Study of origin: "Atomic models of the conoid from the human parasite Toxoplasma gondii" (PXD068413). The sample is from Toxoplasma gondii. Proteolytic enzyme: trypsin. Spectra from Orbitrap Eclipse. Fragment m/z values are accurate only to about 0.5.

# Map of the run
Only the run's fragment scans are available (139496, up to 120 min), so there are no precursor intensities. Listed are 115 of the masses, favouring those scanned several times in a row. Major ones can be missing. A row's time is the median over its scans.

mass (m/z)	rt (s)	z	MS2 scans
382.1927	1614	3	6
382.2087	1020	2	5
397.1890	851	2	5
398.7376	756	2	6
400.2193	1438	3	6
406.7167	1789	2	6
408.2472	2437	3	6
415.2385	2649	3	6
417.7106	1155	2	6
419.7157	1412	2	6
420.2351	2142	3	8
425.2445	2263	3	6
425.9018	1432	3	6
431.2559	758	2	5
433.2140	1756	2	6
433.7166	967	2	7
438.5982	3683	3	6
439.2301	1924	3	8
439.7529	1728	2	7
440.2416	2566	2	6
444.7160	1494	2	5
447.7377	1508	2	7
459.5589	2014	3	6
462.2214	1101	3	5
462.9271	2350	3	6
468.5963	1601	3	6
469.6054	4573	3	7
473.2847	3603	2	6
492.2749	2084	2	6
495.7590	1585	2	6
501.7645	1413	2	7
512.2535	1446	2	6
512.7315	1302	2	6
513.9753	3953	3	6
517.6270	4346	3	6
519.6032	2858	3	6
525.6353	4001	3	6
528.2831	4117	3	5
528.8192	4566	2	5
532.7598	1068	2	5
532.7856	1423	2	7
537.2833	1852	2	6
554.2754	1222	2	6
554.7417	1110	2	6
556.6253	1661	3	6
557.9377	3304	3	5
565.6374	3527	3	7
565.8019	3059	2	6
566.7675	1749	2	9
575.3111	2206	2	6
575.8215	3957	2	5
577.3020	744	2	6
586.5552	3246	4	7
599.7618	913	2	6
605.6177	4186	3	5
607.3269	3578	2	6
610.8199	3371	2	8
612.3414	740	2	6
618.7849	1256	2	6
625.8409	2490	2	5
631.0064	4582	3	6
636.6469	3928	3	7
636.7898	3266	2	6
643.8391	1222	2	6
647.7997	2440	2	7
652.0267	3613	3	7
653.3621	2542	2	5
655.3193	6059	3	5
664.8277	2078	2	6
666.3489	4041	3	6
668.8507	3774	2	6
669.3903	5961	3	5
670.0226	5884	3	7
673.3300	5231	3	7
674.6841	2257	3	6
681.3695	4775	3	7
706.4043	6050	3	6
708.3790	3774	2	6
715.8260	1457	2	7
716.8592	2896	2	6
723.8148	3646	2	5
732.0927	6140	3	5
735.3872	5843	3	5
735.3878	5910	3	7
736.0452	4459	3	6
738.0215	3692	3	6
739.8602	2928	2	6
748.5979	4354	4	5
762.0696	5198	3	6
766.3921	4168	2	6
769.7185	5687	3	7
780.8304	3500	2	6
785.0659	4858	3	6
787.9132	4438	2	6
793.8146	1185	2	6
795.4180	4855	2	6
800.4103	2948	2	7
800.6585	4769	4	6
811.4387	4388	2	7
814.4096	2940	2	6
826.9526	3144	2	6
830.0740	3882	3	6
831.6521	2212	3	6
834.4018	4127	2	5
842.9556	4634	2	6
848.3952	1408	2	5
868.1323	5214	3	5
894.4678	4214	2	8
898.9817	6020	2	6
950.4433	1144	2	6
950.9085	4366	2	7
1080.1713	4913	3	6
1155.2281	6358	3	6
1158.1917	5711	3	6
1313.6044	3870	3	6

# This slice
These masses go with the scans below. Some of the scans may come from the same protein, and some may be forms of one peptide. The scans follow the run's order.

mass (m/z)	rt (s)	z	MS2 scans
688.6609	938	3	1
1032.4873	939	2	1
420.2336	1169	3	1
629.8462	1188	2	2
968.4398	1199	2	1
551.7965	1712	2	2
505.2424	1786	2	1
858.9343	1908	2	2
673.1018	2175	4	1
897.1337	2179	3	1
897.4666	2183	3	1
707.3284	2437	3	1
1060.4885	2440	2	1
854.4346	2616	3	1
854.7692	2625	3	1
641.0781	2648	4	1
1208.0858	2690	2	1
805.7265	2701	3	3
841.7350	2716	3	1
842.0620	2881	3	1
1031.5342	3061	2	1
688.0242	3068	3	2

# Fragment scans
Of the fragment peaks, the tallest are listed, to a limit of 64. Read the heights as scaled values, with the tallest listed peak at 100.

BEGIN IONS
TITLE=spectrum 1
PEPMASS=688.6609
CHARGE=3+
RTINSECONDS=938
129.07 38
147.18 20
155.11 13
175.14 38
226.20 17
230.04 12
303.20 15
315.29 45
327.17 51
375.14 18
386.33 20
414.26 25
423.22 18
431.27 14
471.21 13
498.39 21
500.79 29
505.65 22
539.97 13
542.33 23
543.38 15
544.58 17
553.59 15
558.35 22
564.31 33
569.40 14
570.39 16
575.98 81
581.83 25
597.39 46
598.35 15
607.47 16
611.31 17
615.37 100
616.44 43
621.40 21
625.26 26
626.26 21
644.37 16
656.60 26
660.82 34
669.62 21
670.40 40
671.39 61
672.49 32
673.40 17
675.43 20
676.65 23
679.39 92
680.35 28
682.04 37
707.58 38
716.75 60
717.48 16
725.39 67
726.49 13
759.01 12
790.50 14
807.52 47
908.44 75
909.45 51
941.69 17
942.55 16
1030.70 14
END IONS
Marked peaks: y1-H2O at 129.07; y1 at 147.18; b2 at 230.04; y3 at 303.20; b10++ at 471.21; b5-H2O at 498.39; y5 at 564.31; b6-H2O at 597.39; b6 at 615.37; b6 isotope at 616.44; y6 at 679.39; y6 isotope at 680.35; y14++ at 725.39; y7 at 807.52; y8 at 908.44; y8 isotope at 909.45
Rank 1: KTQGTVPGGDSQTQDTC[+57.0215]GVK
Estimated confidence: 0.99
Runners-up: nothing close
From: Transmembrane protein (TGME49_239610, A0A125YFL5)

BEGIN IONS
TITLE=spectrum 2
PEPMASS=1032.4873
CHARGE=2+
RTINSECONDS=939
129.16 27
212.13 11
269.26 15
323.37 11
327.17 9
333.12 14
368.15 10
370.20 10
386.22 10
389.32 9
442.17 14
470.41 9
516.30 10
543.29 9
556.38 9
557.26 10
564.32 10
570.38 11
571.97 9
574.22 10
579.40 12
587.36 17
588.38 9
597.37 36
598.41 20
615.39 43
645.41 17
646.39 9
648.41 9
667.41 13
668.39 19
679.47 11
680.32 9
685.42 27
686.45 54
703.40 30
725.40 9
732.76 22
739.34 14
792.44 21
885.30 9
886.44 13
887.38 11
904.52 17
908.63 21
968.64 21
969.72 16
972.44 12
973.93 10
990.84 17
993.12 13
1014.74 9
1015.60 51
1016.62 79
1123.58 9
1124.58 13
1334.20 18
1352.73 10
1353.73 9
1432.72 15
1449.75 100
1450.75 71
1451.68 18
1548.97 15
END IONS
Same neutral mass as scan 1, in a different charge state and at about the same time. Shared peaks include scan 1's b6, y5, y6, y8 and y14++.
Marked peaks: y1-H2O at 129.16; b2-H2O at 212.13; b5 at 516.30; y5 at 564.32; a6 at 587.36; b6-H2O at 597.37; b6 at 615.39; y12++ at 648.41; y6 at 679.47; y14++ at 725.40; y8 at 908.63; y19++ at 968.64; y10 at 1123.58; y13 at 1352.73; y13 isotope at 1353.73; y14-NH3 at 1432.72; y14 at 1449.75; y14 isotope at 1450.75; y15 at 1548.97
Rank 1: KTQGTVPGGDSQTQDTC[+57.0215]GVK
Estimated confidence: 0.90
Runners-up: nothing close
From: Transmembrane protein (TGME49_239610, A0A125YFL5)

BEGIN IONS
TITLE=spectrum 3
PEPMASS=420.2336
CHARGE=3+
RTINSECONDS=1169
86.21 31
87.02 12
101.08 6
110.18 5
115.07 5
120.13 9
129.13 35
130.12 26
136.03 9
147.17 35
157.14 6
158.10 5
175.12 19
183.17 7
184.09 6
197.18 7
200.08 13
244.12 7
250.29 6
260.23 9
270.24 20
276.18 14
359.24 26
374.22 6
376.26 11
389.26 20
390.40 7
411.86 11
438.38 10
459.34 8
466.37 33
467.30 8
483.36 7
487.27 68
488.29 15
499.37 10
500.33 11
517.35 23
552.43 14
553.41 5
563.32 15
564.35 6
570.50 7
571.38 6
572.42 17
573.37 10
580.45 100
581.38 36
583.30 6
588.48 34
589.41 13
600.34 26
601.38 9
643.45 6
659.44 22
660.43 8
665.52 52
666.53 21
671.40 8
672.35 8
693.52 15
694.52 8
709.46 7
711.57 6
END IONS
Marked peaks: imm. L/I at 86.21; a1 at 129.13; y1-H2O at 157.14; y1 at 175.12; y2 at 276.18; b3 at 359.24; y3 at 389.26; y3 isotope at 390.40; b4 at 487.27; b4 isotope at 488.29; y4-H2O or y9-H2O++ at 499.37; y4-NH3 at 500.33; y4 at 517.35; b5-NH3 at 583.30; y5 at 588.48; y5 isotope at 589.41; b5 at 600.34; b5 isotope at 601.38; y6 at 659.44; y6 isotope at 660.43; b6 at 671.40
Rank 1: RSDQLAAQITR
Estimated confidence: 0.99
Runners-up: nothing close
From: Transmembrane protein (TGME49_239610, A0A125YFL5)

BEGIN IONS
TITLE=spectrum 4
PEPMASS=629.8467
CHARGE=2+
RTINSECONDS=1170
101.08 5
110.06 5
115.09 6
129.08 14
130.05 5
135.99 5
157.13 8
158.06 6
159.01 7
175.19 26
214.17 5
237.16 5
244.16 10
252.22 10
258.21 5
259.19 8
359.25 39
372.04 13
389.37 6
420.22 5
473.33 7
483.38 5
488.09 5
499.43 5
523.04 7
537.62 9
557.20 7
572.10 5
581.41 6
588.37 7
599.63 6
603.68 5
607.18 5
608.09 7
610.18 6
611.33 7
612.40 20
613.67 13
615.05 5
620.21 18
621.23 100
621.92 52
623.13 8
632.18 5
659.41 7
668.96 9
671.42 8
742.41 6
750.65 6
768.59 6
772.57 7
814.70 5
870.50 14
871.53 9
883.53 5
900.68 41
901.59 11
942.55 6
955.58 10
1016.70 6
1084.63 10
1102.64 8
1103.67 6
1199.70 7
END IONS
The same neutral mass as scan 3, in a different charge state and at about the same time. The peaks in common include that scan's b3, b6, y1, y3, y5 and y6.
Marked peaks: a1 at 129.08; y1-H2O at 157.13; y1 at 175.19; b2 at 244.16; y2-H2O at 258.21; y2-NH3 at 259.19; b3 at 359.25; b7++ at 372.04; y3 at 389.37; y5 at 588.37; precursor-H2O++ at 621.23; y6 at 659.41; b6 at 671.42; b7 at 742.41; y7 at 772.57; b8 at 870.50; b8 isotope at 871.53; y8-NH3 at 883.53; y8 at 900.68; y8 isotope at 901.59; a9 at 955.58; b10 at 1084.63; y10 at 1102.64; y10 isotope at 1103.67
Rank 1: RSDQLAAQITR
Estimated confidence: 0.99
Runners-up: nothing close
From: Transmembrane protein (TGME49_239610, A0A125YFL5)

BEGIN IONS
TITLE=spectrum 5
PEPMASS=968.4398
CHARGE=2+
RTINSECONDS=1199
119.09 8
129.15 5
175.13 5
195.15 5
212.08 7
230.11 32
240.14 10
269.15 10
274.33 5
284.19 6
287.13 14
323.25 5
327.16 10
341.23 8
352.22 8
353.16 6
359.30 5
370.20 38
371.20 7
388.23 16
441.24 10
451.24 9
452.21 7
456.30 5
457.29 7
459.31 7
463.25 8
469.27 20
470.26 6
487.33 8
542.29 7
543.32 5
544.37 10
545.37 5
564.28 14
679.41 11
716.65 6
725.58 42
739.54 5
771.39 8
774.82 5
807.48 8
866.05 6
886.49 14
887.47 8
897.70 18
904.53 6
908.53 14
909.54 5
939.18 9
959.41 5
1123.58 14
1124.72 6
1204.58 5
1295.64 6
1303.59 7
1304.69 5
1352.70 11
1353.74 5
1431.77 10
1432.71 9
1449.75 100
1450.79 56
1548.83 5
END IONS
Relative to scan 2, this peptide measures about 128.09 Da lighter. Shared peaks include that scan's y5, y6, y8, y10, y13, y14, y14++ and y15. Shifted by that mass: scan 2's b5 to 388.23 (b4 here), b6 to 487.33 (b5 here).
Marked peaks: y1-H2O at 129.15; b2-H2O at 212.08; b2 at 230.11; b3-H2O at 269.15; b3 at 287.13; b4-H2O at 370.20; b4 at 388.23; a5 at 459.31; y4 at 463.25; b5-H2O at 469.27; b5 at 487.33; y5 at 564.28; y6 at 679.41; y14++ at 725.58; y7 at 807.48; y8 at 908.53; y8 isotope at 909.54; precursor-H2O++ at 959.41; y10 at 1123.58; y10 isotope at 1124.72; y12 at 1295.64; y13 at 1352.70; y13 isotope at 1353.74; y14-H2O at 1431.77; y14-H2O isotope at 1432.71; y14 at 1449.75; y14 isotope at 1450.79; y15 at 1548.83
Rank 1: TQGTVPGGDSQTQDTC[+57.0215]GVK
Estimated confidence: 0.99
Runners-up: nothing close
From: Transmembrane protein (TGME49_239610, A0A125YFL5)

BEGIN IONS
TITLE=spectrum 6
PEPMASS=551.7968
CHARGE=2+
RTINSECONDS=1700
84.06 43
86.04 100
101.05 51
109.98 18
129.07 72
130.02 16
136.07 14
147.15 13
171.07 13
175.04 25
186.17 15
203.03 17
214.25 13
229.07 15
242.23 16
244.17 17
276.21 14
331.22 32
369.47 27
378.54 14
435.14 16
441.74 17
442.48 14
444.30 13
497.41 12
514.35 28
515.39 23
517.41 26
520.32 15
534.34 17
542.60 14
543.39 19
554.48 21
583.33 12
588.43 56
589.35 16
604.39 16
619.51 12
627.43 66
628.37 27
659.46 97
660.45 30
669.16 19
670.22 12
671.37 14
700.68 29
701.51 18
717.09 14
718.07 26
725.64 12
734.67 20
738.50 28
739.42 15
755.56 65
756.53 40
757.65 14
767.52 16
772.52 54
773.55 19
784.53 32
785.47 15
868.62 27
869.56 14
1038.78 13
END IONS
Compared with scan 4, this peptide measures about 156.10 Da lighter. The peaks in common include that scan's y5, y6 and y7. Moved by the same mass: that scan's b3 to 203.03 (b2 here).
Marked peaks: imm. L/I at 86.04; y1 or a2 at 175.04; b2 at 203.03; y2 at 276.21; b3 at 331.22; b4 at 444.30; y4 at 517.41; y5 at 588.43; y5 isotope at 589.35; y6 at 659.46; y6 isotope at 660.45; y7-NH3 at 755.56; y7-NH3 isotope at 756.53; y7 at 772.52; y7 isotope at 773.55
Rank 1: SDQLAAQITR
Estimated confidence: 0.99
Runners-up: nothing close
From: Transmembrane protein (TGME49_239610, A0A125YFL5)

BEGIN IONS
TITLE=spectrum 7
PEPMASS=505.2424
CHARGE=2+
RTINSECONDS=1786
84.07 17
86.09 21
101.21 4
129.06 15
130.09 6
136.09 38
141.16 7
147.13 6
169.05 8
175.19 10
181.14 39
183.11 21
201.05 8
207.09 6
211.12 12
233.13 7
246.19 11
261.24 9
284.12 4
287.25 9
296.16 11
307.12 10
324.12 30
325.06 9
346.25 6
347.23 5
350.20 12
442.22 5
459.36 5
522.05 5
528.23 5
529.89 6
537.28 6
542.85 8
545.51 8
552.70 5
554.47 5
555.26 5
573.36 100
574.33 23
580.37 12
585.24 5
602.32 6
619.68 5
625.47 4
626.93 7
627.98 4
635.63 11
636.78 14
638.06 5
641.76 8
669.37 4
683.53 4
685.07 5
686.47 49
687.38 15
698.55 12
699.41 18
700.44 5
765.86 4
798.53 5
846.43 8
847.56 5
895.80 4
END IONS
Marked peaks: imm. L/I at 86.09; y1 at 175.19; y5++ or y2-NH3 at 287.25; a2 at 296.16; b2-NH3 at 307.12; b2 at 324.12; y4-NH3 at 459.36; y5-H2O at 555.26; y5 at 573.36; y5 isotope at 574.33; y6-NH3 at 669.37; y6 at 686.47; y6 isotope at 687.38; y7 at 846.43; y7 isotope at 847.56
Rank 1: YC[+57.0215]LPTAER
Estimated confidence: 0.99
Runners-up: nothing close
From: Transmembrane protein (TGME49_239610, A0A125YFL5)

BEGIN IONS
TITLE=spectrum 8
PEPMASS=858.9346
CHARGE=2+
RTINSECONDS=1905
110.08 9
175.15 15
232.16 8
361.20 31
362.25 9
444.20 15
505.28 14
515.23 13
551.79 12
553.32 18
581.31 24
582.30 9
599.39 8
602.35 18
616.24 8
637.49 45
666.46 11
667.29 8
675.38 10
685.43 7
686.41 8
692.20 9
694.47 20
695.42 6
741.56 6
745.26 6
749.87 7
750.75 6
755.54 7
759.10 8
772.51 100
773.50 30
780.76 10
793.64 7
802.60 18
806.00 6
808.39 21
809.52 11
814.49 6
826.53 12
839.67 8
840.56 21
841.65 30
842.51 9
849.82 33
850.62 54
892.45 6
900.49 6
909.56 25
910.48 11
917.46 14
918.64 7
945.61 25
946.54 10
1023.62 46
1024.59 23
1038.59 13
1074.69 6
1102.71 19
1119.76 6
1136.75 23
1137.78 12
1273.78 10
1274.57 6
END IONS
Marked peaks: imm. H at 110.08; y1 at 175.15; y2 at 232.16; b4 at 444.20; y4 at 505.28; a5 at 553.32; b5 at 581.31; b5 isotope at 582.30; y11++ at 637.49; a6 at 666.46; y6 at 675.38; b6 at 694.47; b6 isotope at 695.42; y7-NH3 at 755.54; y13++ at 759.10; y7 at 772.51; y7 isotope at 773.50; y14-H2O++ at 793.64; y14++ at 802.60; b7 at 808.39; b7 isotope at 809.52; precursor-H2O++ at 849.82; y8-NH3 at 892.45; y8 at 909.56; y8 isotope at 910.48; b8 at 945.61; b8 isotope at 946.54; y9 at 1023.62; y10-NH3 at 1119.76; y10 at 1136.75; y10 isotope at 1137.78; y11 at 1273.78
Rank 1: LSQDHLNHPGIC[+57.0215]LGR
Estimated confidence: 0.99
Runners-up: nothing close
From: Transmembrane protein (TGME49_239610, A0A125YFL5)

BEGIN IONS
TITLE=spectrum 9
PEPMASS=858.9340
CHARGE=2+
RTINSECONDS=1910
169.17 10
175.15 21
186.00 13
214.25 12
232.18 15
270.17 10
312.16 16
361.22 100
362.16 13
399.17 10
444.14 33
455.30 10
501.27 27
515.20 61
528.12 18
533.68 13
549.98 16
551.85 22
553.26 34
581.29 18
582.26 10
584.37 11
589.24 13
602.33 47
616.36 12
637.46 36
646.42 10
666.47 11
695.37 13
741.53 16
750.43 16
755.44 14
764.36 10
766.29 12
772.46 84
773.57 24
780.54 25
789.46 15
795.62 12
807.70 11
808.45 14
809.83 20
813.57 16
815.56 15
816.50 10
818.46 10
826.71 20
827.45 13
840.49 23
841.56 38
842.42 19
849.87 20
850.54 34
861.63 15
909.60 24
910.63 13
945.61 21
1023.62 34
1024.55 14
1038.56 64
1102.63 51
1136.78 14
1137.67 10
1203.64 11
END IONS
The same precursor as scan 8 and at about the same time. Recurring here: that scan's b8, y1, y2, y7, y8, y9, y10 and y11++.
Marked peaks: y1 at 175.15; y2-H2O at 214.25; y2 at 232.18; b3-NH3 at 312.16; b4 at 444.14; y8++ at 455.30; a5 at 553.26; b5 at 581.29; y11++ at 637.46; a6 at 666.47; y7-NH3 at 755.44; y7 at 772.46; y7 isotope at 773.57; b7 at 808.45; precursor-H2O++ at 849.87; y8 at 909.60; y8 isotope at 910.63; b8 at 945.61; y9 at 1023.62; y10 at 1136.78; y10 isotope at 1137.67
Rank 1: LSQDHLNHPGIC[+57.0215]LGR
Estimated confidence: 0.99
Runners-up: nothing close
From: Transmembrane protein (TGME49_239610, A0A125YFL5)

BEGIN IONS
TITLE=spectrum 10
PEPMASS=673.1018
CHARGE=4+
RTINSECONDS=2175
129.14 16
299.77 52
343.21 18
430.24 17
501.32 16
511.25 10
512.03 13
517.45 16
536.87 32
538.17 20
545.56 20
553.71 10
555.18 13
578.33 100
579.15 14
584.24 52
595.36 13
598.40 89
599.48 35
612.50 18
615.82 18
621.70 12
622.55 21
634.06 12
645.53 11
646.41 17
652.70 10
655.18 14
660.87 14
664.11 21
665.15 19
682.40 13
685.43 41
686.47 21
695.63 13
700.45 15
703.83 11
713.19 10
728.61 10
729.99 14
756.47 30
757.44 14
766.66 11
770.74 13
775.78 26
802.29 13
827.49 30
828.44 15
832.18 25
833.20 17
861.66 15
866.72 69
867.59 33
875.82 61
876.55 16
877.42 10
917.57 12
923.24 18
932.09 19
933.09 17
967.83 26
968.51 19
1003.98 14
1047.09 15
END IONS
Marked peaks: y6++ at 299.77; y3 or y7++ at 343.21; y4 at 430.24; y5 at 501.32; b15+++ at 584.24; b10++ at 595.36; y6 at 598.40; y6 isotope at 599.48; y7 at 685.43; y7 isotope at 686.47; b12++ at 695.63; y8 at 756.47; y8 isotope at 757.44; b13++ at 775.78; y9 or b7 at 827.49; b14++ at 832.18; b15-H2O++ at 866.72; b15++ at 875.82; b16-H2O++ or y18-H2O++ at 923.24; y18++ or b16++ at 932.09; b17++ at 967.83
Rank 1: KSQTPERPQHLSC[+57.0215]LSLAASPASAPR
Estimated confidence: 0.99
Runners-up: nothing close
From: Transmembrane protein (TGME49_239610, A0A125YFL5)

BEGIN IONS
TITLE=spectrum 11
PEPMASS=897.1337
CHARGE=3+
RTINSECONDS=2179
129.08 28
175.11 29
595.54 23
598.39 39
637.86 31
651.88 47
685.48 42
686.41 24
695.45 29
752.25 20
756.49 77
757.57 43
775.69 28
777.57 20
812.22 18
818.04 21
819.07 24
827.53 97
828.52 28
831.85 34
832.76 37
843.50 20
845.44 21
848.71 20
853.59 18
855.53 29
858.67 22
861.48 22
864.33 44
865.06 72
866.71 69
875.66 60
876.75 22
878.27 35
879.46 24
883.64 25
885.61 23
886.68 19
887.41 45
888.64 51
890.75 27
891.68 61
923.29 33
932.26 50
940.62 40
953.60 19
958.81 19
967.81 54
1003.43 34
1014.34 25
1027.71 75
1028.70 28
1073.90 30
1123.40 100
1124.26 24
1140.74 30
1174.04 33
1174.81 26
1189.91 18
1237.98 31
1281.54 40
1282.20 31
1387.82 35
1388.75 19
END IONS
The same neutral mass as scan 10, in a different charge state and at about the same time. Recurring here: that scan's b12++, b13++, b14++, b15++, b17++, y6, y7 and y8.
Marked peaks: y1 at 175.11; b10++ at 595.54; y6 at 598.39; b11++ at 651.88; y7 at 685.48; y7 isotope at 686.41; b12++ at 695.45; y8 at 756.49; y8 isotope at 757.57; b13++ at 775.69; y9 or b7 at 827.53; b14++ at 831.85; b15-H2O++ at 866.71; b15++ at 875.66; y17++ at 883.64; y18++ or b16++ at 932.26; y10 at 940.62; b17-H2O++ at 958.81; b17++ at 967.81; b18++ at 1003.43; y11 at 1027.71; y11 isotope at 1028.70; y21++ at 1123.40; y12 at 1140.74; y22++ or b22++ at 1174.04; y23++ at 1237.98; y24++ at 1281.54; y14 at 1387.82; y14 isotope at 1388.75
Rank 1: KSQTPERPQHLSC[+57.0215]LSLAASPASAPR
Estimated confidence: 0.99
Runners-up: nothing close
From: Transmembrane protein (TGME49_239610, A0A125YFL5)

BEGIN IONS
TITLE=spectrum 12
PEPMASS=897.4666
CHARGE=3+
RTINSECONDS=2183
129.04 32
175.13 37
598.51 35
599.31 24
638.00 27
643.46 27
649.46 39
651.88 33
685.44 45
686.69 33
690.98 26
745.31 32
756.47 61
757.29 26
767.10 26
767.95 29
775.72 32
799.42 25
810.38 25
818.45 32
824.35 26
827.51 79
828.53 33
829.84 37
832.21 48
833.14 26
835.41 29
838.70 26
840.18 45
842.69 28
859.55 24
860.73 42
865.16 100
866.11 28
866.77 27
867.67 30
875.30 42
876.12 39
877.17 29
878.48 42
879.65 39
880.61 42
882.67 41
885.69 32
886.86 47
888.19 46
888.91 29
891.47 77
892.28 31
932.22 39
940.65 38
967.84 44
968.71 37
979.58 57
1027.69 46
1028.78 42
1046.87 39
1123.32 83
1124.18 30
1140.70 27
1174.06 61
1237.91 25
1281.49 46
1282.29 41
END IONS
Marked peaks: y1 at 175.13; y6 at 598.51; b11++ at 651.88; y7 at 685.44; y8 at 756.47; y8 isotope at 757.29; b13++ at 775.72; a7 at 799.42; y9 or b7 at 827.51; b14++ at 832.21; b15-H2O++ at 866.77; precursor-H2O+++ at 891.47; y18++ or b16++ at 932.22; y10 at 940.65; b17++ at 967.84; y11 at 1027.69; b19++ at 1046.87; y21++ at 1123.32; y12 at 1140.70; b22++ or y22++ at 1174.06; y23++ at 1237.91; y24++ at 1281.49
Rank 1: KSQTPERPQHLSC[+57.0215]LSLAASPASAPR with an M+1 precursor
Estimated confidence: 0.95
Runners-up: nothing close
From: Transmembrane protein (TGME49_239610, A0A125YFL5)

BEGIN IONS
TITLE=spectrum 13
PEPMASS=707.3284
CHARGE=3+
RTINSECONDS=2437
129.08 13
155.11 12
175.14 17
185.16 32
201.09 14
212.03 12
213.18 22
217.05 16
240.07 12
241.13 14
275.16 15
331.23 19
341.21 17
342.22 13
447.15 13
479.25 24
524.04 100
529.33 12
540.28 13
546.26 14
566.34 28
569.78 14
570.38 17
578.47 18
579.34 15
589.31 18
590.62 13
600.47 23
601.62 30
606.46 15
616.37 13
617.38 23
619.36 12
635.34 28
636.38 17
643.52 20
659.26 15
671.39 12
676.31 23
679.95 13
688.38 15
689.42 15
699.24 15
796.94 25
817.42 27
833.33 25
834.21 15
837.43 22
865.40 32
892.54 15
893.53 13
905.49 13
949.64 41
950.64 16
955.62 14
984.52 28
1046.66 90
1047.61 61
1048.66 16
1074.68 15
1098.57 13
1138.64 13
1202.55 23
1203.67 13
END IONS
Marked peaks: y3 at 275.16; b3 at 331.23; y5 at 479.25; y12++ at 524.04; b6 at 546.26; y6 at 578.47; a7 at 589.31; b7 at 617.38; y7 at 635.34; b14++ or y14-H2O++ at 643.52; b8 at 688.38; b9 at 817.42; y10 at 892.54; y11 at 949.64; y11 isotope at 950.64; y12 at 1046.66; y12 isotope at 1047.61; b11 at 1074.68
Rank 1: VAC[+57.0215]SGAAAEEQPGGEAGVGFAGK
Estimated confidence: 0.99
Runners-up: nothing close
From: Transmembrane protein (TGME49_239610, A0A125YFL5)

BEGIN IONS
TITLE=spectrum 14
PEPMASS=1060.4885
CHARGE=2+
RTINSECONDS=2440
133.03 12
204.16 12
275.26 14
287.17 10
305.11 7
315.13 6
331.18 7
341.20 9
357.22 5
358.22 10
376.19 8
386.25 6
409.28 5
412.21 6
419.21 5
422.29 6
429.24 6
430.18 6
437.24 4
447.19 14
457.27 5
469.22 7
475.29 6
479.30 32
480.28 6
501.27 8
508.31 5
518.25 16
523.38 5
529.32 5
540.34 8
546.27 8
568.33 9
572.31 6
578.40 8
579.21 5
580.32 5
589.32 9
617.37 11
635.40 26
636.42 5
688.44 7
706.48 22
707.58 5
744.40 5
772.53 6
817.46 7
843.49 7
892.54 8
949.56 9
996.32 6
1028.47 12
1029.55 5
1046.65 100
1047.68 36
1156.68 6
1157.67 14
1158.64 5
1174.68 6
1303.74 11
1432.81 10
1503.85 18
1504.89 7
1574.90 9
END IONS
Same neutral mass as scan 13, in a different charge state and at about the same time. The peaks in common include that scan's b9, y3, y5, y6, y7, y10, y11 and y12.
Marked peaks: y2 at 204.16; y3 at 275.26; b3 at 331.18; y4 at 422.29; a5 at 447.19; b5-H2O at 457.27; b5 at 475.29; y5 at 479.30; y5 isotope at 480.28; a6 at 518.25; b6-NH3 at 529.32; b6 at 546.27; y6 at 578.40; a7 at 589.32; b7 at 617.37; y7 at 635.40; y7 isotope at 636.42; y8 at 706.48; y8 isotope at 707.58; b9 at 817.46; y10 at 892.54; y11 at 949.56; y12 at 1046.65; y12 isotope at 1047.68; y13-H2O at 1156.68; y13-NH3 at 1157.67; y13-NH3 isotope at 1158.64; y13 at 1174.68; y14 at 1303.74; y15 at 1432.81; y16 at 1503.85; y16 isotope at 1504.89; y17 at 1574.90
Rank 1: VAC[+57.0215]SGAAAEEQPGGEAGVGFAGK
Estimated confidence: 0.99
Runners-up: nothing close
From: Transmembrane protein (TGME49_239610, A0A125YFL5)

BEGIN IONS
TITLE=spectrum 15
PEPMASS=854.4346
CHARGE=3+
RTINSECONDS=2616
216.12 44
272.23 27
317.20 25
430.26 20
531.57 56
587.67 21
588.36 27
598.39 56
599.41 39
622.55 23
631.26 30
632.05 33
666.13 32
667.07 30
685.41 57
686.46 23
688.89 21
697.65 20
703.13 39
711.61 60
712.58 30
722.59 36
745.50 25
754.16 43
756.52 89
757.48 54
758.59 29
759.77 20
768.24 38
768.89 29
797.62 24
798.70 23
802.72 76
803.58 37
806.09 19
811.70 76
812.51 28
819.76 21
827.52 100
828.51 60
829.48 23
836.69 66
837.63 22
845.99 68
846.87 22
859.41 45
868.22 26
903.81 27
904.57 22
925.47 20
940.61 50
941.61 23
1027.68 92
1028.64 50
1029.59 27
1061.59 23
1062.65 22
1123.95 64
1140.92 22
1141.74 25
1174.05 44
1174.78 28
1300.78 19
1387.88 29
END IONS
Compared with scan 10, this peptide measures about 128.10 Da lighter. The peaks in common include that scan's y4, y6, y7 and y8. Shifted by that mass, divided by the ion's charge: scan 10's b10++ to 531.57 (b9++ here), b12++ to 631.26 (b11++ here), b13++ to 711.61 (b12++ here), b14++ to 768.24 (b13++ here), b15++ to 811.70 (b14++ here).
Marked peaks: b2 at 216.12; y2 at 272.23; b3 at 317.20; y4 at 430.26; b9++ at 531.57; y6 at 598.39; b11++ at 631.26; y7 at 685.41; y7 isotope at 686.46; b12++ at 711.61; y8 at 756.52; y8 isotope at 757.48; b13++ at 768.24; b14++ at 811.70; y9 at 827.52; y9 isotope at 828.51; b15++ at 868.22; b16++ at 903.81; y10 at 940.61; y10 isotope at 941.61; y11 at 1027.68; y11 isotope at 1028.64; b9 at 1061.59; y22++ at 1174.05; b10 at 1174.78; y13 at 1300.78; y14 at 1387.88
Rank 1: SQTPERPQHLSC[+57.0215]LSLAASPASAPR
Estimated confidence: 0.99
Runners-up: nothing close
From: Transmembrane protein (TGME49_239610, A0A125YFL5)

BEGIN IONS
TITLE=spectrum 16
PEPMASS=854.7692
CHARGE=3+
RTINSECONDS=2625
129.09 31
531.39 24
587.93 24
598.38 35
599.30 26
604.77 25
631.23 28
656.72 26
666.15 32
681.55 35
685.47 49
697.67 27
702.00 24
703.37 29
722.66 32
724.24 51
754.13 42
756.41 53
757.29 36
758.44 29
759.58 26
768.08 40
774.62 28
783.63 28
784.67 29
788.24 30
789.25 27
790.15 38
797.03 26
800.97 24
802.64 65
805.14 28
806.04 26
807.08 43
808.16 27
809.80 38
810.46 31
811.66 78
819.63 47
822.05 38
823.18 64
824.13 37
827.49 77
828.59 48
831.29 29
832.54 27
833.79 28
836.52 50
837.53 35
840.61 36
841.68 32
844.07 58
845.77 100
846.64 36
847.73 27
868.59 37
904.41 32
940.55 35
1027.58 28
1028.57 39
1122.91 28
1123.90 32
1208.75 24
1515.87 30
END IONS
Marked peaks: b9++ at 531.39; b10++ at 587.93; y6 at 598.38; b11++ at 631.23; y7 at 685.47; y8 at 756.41; b13++ at 768.08; b14++ at 811.66; y16++ at 819.63; y9 at 827.49; y9 isotope at 828.59; y10 at 940.55; y11 at 1027.58
Rank 1: SQTPERPQHLSC[+57.0215]LSLAASPASAPR with an M+1 precursor
Estimated confidence: 0.90
Runners-up: nothing close
From: Transmembrane protein (TGME49_239610, A0A125YFL5)

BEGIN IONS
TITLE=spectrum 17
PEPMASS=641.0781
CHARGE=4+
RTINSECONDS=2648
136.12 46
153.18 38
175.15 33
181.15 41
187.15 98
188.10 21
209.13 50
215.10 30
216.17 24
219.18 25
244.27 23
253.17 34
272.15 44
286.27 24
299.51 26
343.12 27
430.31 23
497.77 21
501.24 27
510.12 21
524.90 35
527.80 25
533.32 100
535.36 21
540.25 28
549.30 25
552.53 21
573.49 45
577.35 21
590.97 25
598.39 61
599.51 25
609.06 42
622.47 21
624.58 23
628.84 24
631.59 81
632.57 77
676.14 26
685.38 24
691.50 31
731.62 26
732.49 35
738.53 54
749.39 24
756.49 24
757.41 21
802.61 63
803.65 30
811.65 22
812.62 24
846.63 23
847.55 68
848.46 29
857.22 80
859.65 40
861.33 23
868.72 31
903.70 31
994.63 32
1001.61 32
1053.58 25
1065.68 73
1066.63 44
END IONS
Same neutral mass as scan 15, in a different charge state. The peaks in common include scan 15's b11++, b14++, b16++, y2, y4, y6, y7 and y8.
Marked peaks: y1 at 175.15; y2 at 272.15; y3 at 343.12; y4 at 430.31; y5 at 501.24; y6 at 598.39; y6 isotope at 599.51; b11++ at 631.59; y7 at 685.38; y21+++ at 749.39; y8 at 756.49; b14++ at 811.65; b16++ at 903.70
Rank 1: SQTPERPQHLSC[+57.0215]LSLAASPASAPR
Estimated confidence: 0.99
Runners-up: nothing close
From: Transmembrane protein (TGME49_239610, A0A125YFL5)

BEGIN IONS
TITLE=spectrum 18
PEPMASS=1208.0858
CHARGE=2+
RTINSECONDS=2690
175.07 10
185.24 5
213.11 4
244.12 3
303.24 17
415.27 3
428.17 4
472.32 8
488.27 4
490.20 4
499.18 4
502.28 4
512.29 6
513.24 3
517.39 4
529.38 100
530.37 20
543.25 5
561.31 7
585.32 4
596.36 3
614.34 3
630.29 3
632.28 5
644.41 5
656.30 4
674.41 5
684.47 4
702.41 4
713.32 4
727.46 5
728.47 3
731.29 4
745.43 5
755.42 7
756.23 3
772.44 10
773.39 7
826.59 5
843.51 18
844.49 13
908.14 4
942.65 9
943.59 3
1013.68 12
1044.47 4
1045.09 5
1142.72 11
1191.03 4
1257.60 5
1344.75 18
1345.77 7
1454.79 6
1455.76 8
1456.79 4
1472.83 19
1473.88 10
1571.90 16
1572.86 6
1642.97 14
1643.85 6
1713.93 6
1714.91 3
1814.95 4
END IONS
Marked peaks: y1 at 175.07; a2 at 185.24; b2 at 213.11; y2 at 303.24; b4 at 415.27; b5 at 472.32; y4-NH3 at 512.29; y4-NH3 isotope at 513.24; y4 at 529.38; y4 isotope at 530.37; y5 at 644.41; a7 at 674.41; b7-H2O at 684.47; b7 at 702.41; a8 at 745.43; y7 at 772.44; y8 at 843.51; b9 at 844.49; y18++ at 908.14; y9 at 942.65; b10 at 943.59; y10 at 1013.68; y11 at 1142.72; y12 at 1257.60; y13 at 1344.75; y13 isotope at 1345.77; y14-H2O at 1454.79; b15-H2O or y14-NH3 at 1455.76; y14 at 1472.83; y14 isotope at 1473.88; y15 at 1571.90; b16 at 1572.86; y16 at 1642.97; b17 at 1643.85; y17 at 1713.93; y17 isotope at 1714.91; y18 at 1814.95
Rank 1: LVDSGETAAVQSDEAVAGADPEKR
Estimated confidence: 0.99
Runners-up: nothing close
From: Transmembrane protein (TGME49_239610, A0A125YFL5)

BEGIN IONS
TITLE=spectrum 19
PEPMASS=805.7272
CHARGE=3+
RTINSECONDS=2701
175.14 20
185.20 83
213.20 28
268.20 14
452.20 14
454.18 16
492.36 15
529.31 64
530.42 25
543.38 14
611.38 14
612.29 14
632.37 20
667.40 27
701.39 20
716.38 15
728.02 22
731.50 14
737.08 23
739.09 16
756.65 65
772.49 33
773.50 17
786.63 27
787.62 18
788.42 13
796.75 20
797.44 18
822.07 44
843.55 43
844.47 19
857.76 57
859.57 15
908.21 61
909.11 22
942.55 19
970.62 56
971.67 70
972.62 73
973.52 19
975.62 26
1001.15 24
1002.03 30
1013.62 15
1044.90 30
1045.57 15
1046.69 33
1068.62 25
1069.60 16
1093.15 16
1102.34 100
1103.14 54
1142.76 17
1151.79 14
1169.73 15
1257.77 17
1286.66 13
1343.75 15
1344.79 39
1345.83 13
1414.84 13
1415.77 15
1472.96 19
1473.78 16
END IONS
The same neutral mass as scan 18, at another charge and at about the same time. The peaks in common include scan 18's y4, y7, y8, y9, y10, y12, y13 and y18++.
Marked peaks: y1 at 175.14; a2 at 185.20; b2 at 213.20; y4 at 529.31; y4 isotope at 530.42; y14-H2O++ at 728.02; y14++ at 737.08; y7 at 772.49; y15++ at 786.63; y16++ at 822.07; y8 at 843.55; y17++ at 857.76; y18++ at 908.21; y9 at 942.55; y19++ at 972.62; y20++ at 1001.15; y10 at 1013.62; y21++ at 1044.90; y22-H2O++ at 1093.15; y22++ at 1102.34; y11 or y23-H2O++ at 1142.76; y23++ at 1151.79; y12 at 1257.77; y13 at 1344.79; y13 isotope at 1345.83
Rank 1: LVDSGETAAVQSDEAVAGADPEKR
Estimated confidence: 0.99
Runners-up: nothing close
From: Transmembrane protein (TGME49_239610, A0A125YFL5)

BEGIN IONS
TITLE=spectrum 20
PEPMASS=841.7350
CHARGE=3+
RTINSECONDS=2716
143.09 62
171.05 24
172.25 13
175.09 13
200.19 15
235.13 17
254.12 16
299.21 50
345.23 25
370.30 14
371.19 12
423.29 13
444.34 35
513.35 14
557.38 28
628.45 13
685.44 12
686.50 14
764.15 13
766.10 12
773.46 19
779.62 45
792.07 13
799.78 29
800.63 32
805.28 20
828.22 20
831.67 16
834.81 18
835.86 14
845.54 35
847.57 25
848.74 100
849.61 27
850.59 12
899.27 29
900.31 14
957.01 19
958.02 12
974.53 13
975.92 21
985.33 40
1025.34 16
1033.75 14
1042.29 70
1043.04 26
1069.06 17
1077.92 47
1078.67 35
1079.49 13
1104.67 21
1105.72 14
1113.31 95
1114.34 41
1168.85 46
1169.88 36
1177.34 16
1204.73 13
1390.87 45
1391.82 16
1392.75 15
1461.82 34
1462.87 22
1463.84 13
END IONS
Marked peaks: a2 at 143.09; b2 at 171.05; y1 at 175.09; b3 at 299.21; y3 at 345.23; b4 at 370.30; b5-H2O or y8++ at 423.29; y4 at 444.34; y5 at 557.38; y6 at 628.45; y7 at 685.44; y15++ at 799.78; y8 at 845.54; y16++ at 848.74; y17++ at 899.27; y9 at 974.53; y19++ at 985.33; y20++ at 1042.29; y21++ at 1077.92; y22++ at 1113.31; y23++ at 1177.34; y11 at 1204.73; y13 at 1390.87; y13 isotope at 1391.82; y14 at 1461.82; y14 isotope at 1462.87
Rank 1: AVQAANGDTPHAGEETEC[+57.0215]GAIVLGR
Estimated confidence: 0.99
Runners-up: nothing close
From: Transmembrane protein (TGME49_239610, A0A125YFL5)

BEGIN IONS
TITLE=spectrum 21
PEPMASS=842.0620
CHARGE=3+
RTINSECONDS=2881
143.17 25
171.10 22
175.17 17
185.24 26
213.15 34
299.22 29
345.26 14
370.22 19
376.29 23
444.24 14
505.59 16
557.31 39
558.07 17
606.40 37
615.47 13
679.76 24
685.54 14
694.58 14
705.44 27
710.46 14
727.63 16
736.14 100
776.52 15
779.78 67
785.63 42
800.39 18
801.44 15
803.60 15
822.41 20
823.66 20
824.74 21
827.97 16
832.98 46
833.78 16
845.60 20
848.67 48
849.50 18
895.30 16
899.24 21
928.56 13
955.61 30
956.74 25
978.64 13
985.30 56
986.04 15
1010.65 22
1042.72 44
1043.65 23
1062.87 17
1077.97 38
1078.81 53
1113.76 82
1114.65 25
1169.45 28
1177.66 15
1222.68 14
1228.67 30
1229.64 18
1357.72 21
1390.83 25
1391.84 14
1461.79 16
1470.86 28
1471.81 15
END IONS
Marked peaks: a2 at 143.17; b2 at 171.10; y1 at 175.17; b3 at 299.22; y3 at 345.26; b4 at 370.22; y4 at 444.24; y5 at 557.31; y7 at 685.54; b8-H2O at 710.46; y23+++ at 785.63; y8 at 845.60; y16++ at 848.67; y17++ at 899.24; y19++ at 985.30; y20++ at 1042.72; y21++ at 1077.97; y22++ at 1113.76; y23++ at 1177.66; y13 at 1390.83; y13 isotope at 1391.84; y14 at 1461.79
Rank 1: AVQAAN[+0.9840]GDTPHAGEETEC[+57.0215]GAIVLGR
Estimated confidence: 0.35
Runners-up: nothing close
From: Transmembrane protein (TGME49_239610, A0A125YFL5), if the peptide is right

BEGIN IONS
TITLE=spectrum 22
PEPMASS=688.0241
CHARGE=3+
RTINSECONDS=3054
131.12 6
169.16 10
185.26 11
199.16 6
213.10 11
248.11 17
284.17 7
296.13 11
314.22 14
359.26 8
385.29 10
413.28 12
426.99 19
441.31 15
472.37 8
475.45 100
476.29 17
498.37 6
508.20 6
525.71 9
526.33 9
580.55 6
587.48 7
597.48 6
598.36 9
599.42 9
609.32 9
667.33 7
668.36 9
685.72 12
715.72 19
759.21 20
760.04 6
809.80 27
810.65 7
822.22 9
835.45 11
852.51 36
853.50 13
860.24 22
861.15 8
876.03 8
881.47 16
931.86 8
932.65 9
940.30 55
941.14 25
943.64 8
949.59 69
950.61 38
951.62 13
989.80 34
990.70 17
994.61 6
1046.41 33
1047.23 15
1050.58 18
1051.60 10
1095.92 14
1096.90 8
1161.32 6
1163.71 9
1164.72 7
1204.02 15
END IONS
Marked peaks: b2-NH3 at 169.16; y3 at 359.26; b4-NH3 at 385.29; y8++ at 426.99; y9++ at 475.45; y10++ at 525.71; b6 at 598.36; b7-H2O at 667.33; y6 at 668.36; y16-H2O++ at 822.22; y8-NH3 at 835.45; y8 at 852.51; y8 isotope at 853.50; b9-H2O at 881.47; y9 at 949.59; y9 isotope at 950.61; b10-H2O at 994.61; y10 at 1050.58; y10 isotope at 1051.60; y11 at 1163.71; y11 isotope at 1164.72
Rank 1: QGSEPVSLTLTPPSATHPSR
Estimated confidence: 0.99
Runners-up: nothing close
From: Transmembrane protein (TGME49_239610, A0A125YFL5)

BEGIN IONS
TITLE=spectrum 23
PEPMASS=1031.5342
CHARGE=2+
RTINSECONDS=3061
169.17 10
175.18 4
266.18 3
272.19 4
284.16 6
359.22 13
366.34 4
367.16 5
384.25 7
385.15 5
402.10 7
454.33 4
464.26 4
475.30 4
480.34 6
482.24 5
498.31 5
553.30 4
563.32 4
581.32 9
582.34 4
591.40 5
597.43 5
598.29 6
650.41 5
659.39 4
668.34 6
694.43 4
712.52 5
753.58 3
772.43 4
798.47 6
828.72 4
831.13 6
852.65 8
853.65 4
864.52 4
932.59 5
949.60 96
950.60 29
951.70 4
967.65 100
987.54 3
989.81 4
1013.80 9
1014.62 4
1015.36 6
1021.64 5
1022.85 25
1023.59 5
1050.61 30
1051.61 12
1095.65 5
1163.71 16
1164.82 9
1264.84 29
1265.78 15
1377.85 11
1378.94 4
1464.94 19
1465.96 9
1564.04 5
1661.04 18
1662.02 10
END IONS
Same neutral mass as scan 22, in a different charge state and at about the same time. Shared peaks include scan 22's b6, y3, y9, y10 and y11.
Marked peaks: b2-NH3 at 169.17; y1 at 175.18; y3 at 359.22; b4-H2O at 384.25; b5-NH3 at 482.24; b6-NH3 at 581.32; b6-NH3 isotope at 582.34; y5 at 597.43; b6 at 598.29; y6-H2O at 650.41; b8 at 798.47; y16++ at 831.13; y8 or b17++ at 852.65; y9-NH3 at 932.59; y9 at 949.60; y9 isotope at 950.60; y19++ at 967.65; precursor-H2O++ at 1022.85; y10 at 1050.61; y10 isotope at 1051.61; b11-H2O at 1095.65; y11 at 1163.71; y11 isotope at 1164.82; y12 at 1264.84; y12 isotope at 1265.78; y13 at 1377.85; y13 isotope at 1378.94; y14 at 1464.94; y14 isotope at 1465.96; y15 at 1564.04; y16 at 1661.04; y16 isotope at 1662.02
Rank 1: QGSEPVSLTLTPPSATHPSR
Estimated confidence: 0.99
Runners-up: nothing close
From: Transmembrane protein (TGME49_239610, A0A125YFL5)

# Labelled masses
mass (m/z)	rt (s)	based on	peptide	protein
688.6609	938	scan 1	KTQGTVPGGDSQTQDTC[+57.0215]GVK	Transmembrane protein (A0A125YFL5)
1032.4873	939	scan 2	KTQGTVPGGDSQTQDTC[+57.0215]GVK	Transmembrane protein (A0A125YFL5)
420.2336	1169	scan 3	RSDQLAAQITR	Transmembrane protein (A0A125YFL5)
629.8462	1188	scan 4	RSDQLAAQITR	Transmembrane protein (A0A125YFL5)
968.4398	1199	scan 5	TQGTVPGGDSQTQDTC[+57.0215]GVK	Transmembrane protein (A0A125YFL5)
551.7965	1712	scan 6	SDQLAAQITR	Transmembrane protein (A0A125YFL5)
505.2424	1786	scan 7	YC[+57.0215]LPTAER	Transmembrane protein (A0A125YFL5)
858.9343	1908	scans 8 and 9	LSQDHLNHPGIC[+57.0215]LGR	Transmembrane protein (A0A125YFL5)
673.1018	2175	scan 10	KSQTPERPQHLSC[+57.0215]LSLAASPASAPR	Transmembrane protein (A0A125YFL5)
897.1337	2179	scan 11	KSQTPERPQHLSC[+57.0215]LSLAASPASAPR	Transmembrane protein (A0A125YFL5)
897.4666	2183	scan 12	KSQTPERPQHLSC[+57.0215]LSLAASPASAPR with an M+1 precursor	Transmembrane protein (A0A125YFL5)
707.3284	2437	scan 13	VAC[+57.0215]SGAAAEEQPGGEAGVGFAGK	Transmembrane protein (A0A125YFL5)
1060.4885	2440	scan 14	VAC[+57.0215]SGAAAEEQPGGEAGVGFAGK	Transmembrane protein (A0A125YFL5)
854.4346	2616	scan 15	SQTPERPQHLSC[+57.0215]LSLAASPASAPR	Transmembrane protein (A0A125YFL5)
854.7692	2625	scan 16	SQTPERPQHLSC[+57.0215]LSLAASPASAPR with an M+1 precursor	Transmembrane protein (A0A125YFL5)
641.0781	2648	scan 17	SQTPERPQHLSC[+57.0215]LSLAASPASAPR	Transmembrane protein (A0A125YFL5)
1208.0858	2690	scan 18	LVDSGETAAVQSDEAVAGADPEKR	Transmembrane protein (A0A125YFL5)
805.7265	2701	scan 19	LVDSGETAAVQSDEAVAGADPEKR	Transmembrane protein (A0A125YFL5)
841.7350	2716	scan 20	AVQAANGDTPHAGEETEC[+57.0215]GAIVLGR	Transmembrane protein (A0A125YFL5)
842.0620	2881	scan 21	AVQAAN[+0.9840]GDTPHAGEETEC[+57.0215]GAIVLGR (only a guess)	Transmembrane protein (A0A125YFL5), if the peptide is right
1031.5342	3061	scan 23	QGSEPVSLTLTPPSATHPSR	Transmembrane protein (A0A125YFL5)
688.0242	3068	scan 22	QGSEPVSLTLTPPSATHPSR	Transmembrane protein (A0A125YFL5)

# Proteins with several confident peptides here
- Scans 1, 2, 3, 4, 5, 6, 7, 8, 9, 10, 11, 12, 13, 14, 15, 16, 17, 18, 19, 20, 22 and 23: 12 peptides of Transmembrane protein (TGME49_239610, A0A125YFL5). These scans cover residues 66-73, 141-160, 184-198, 255-279, 332-356, 374-428 and 443-465 of its 612 residues. Scan 21 may belong here too.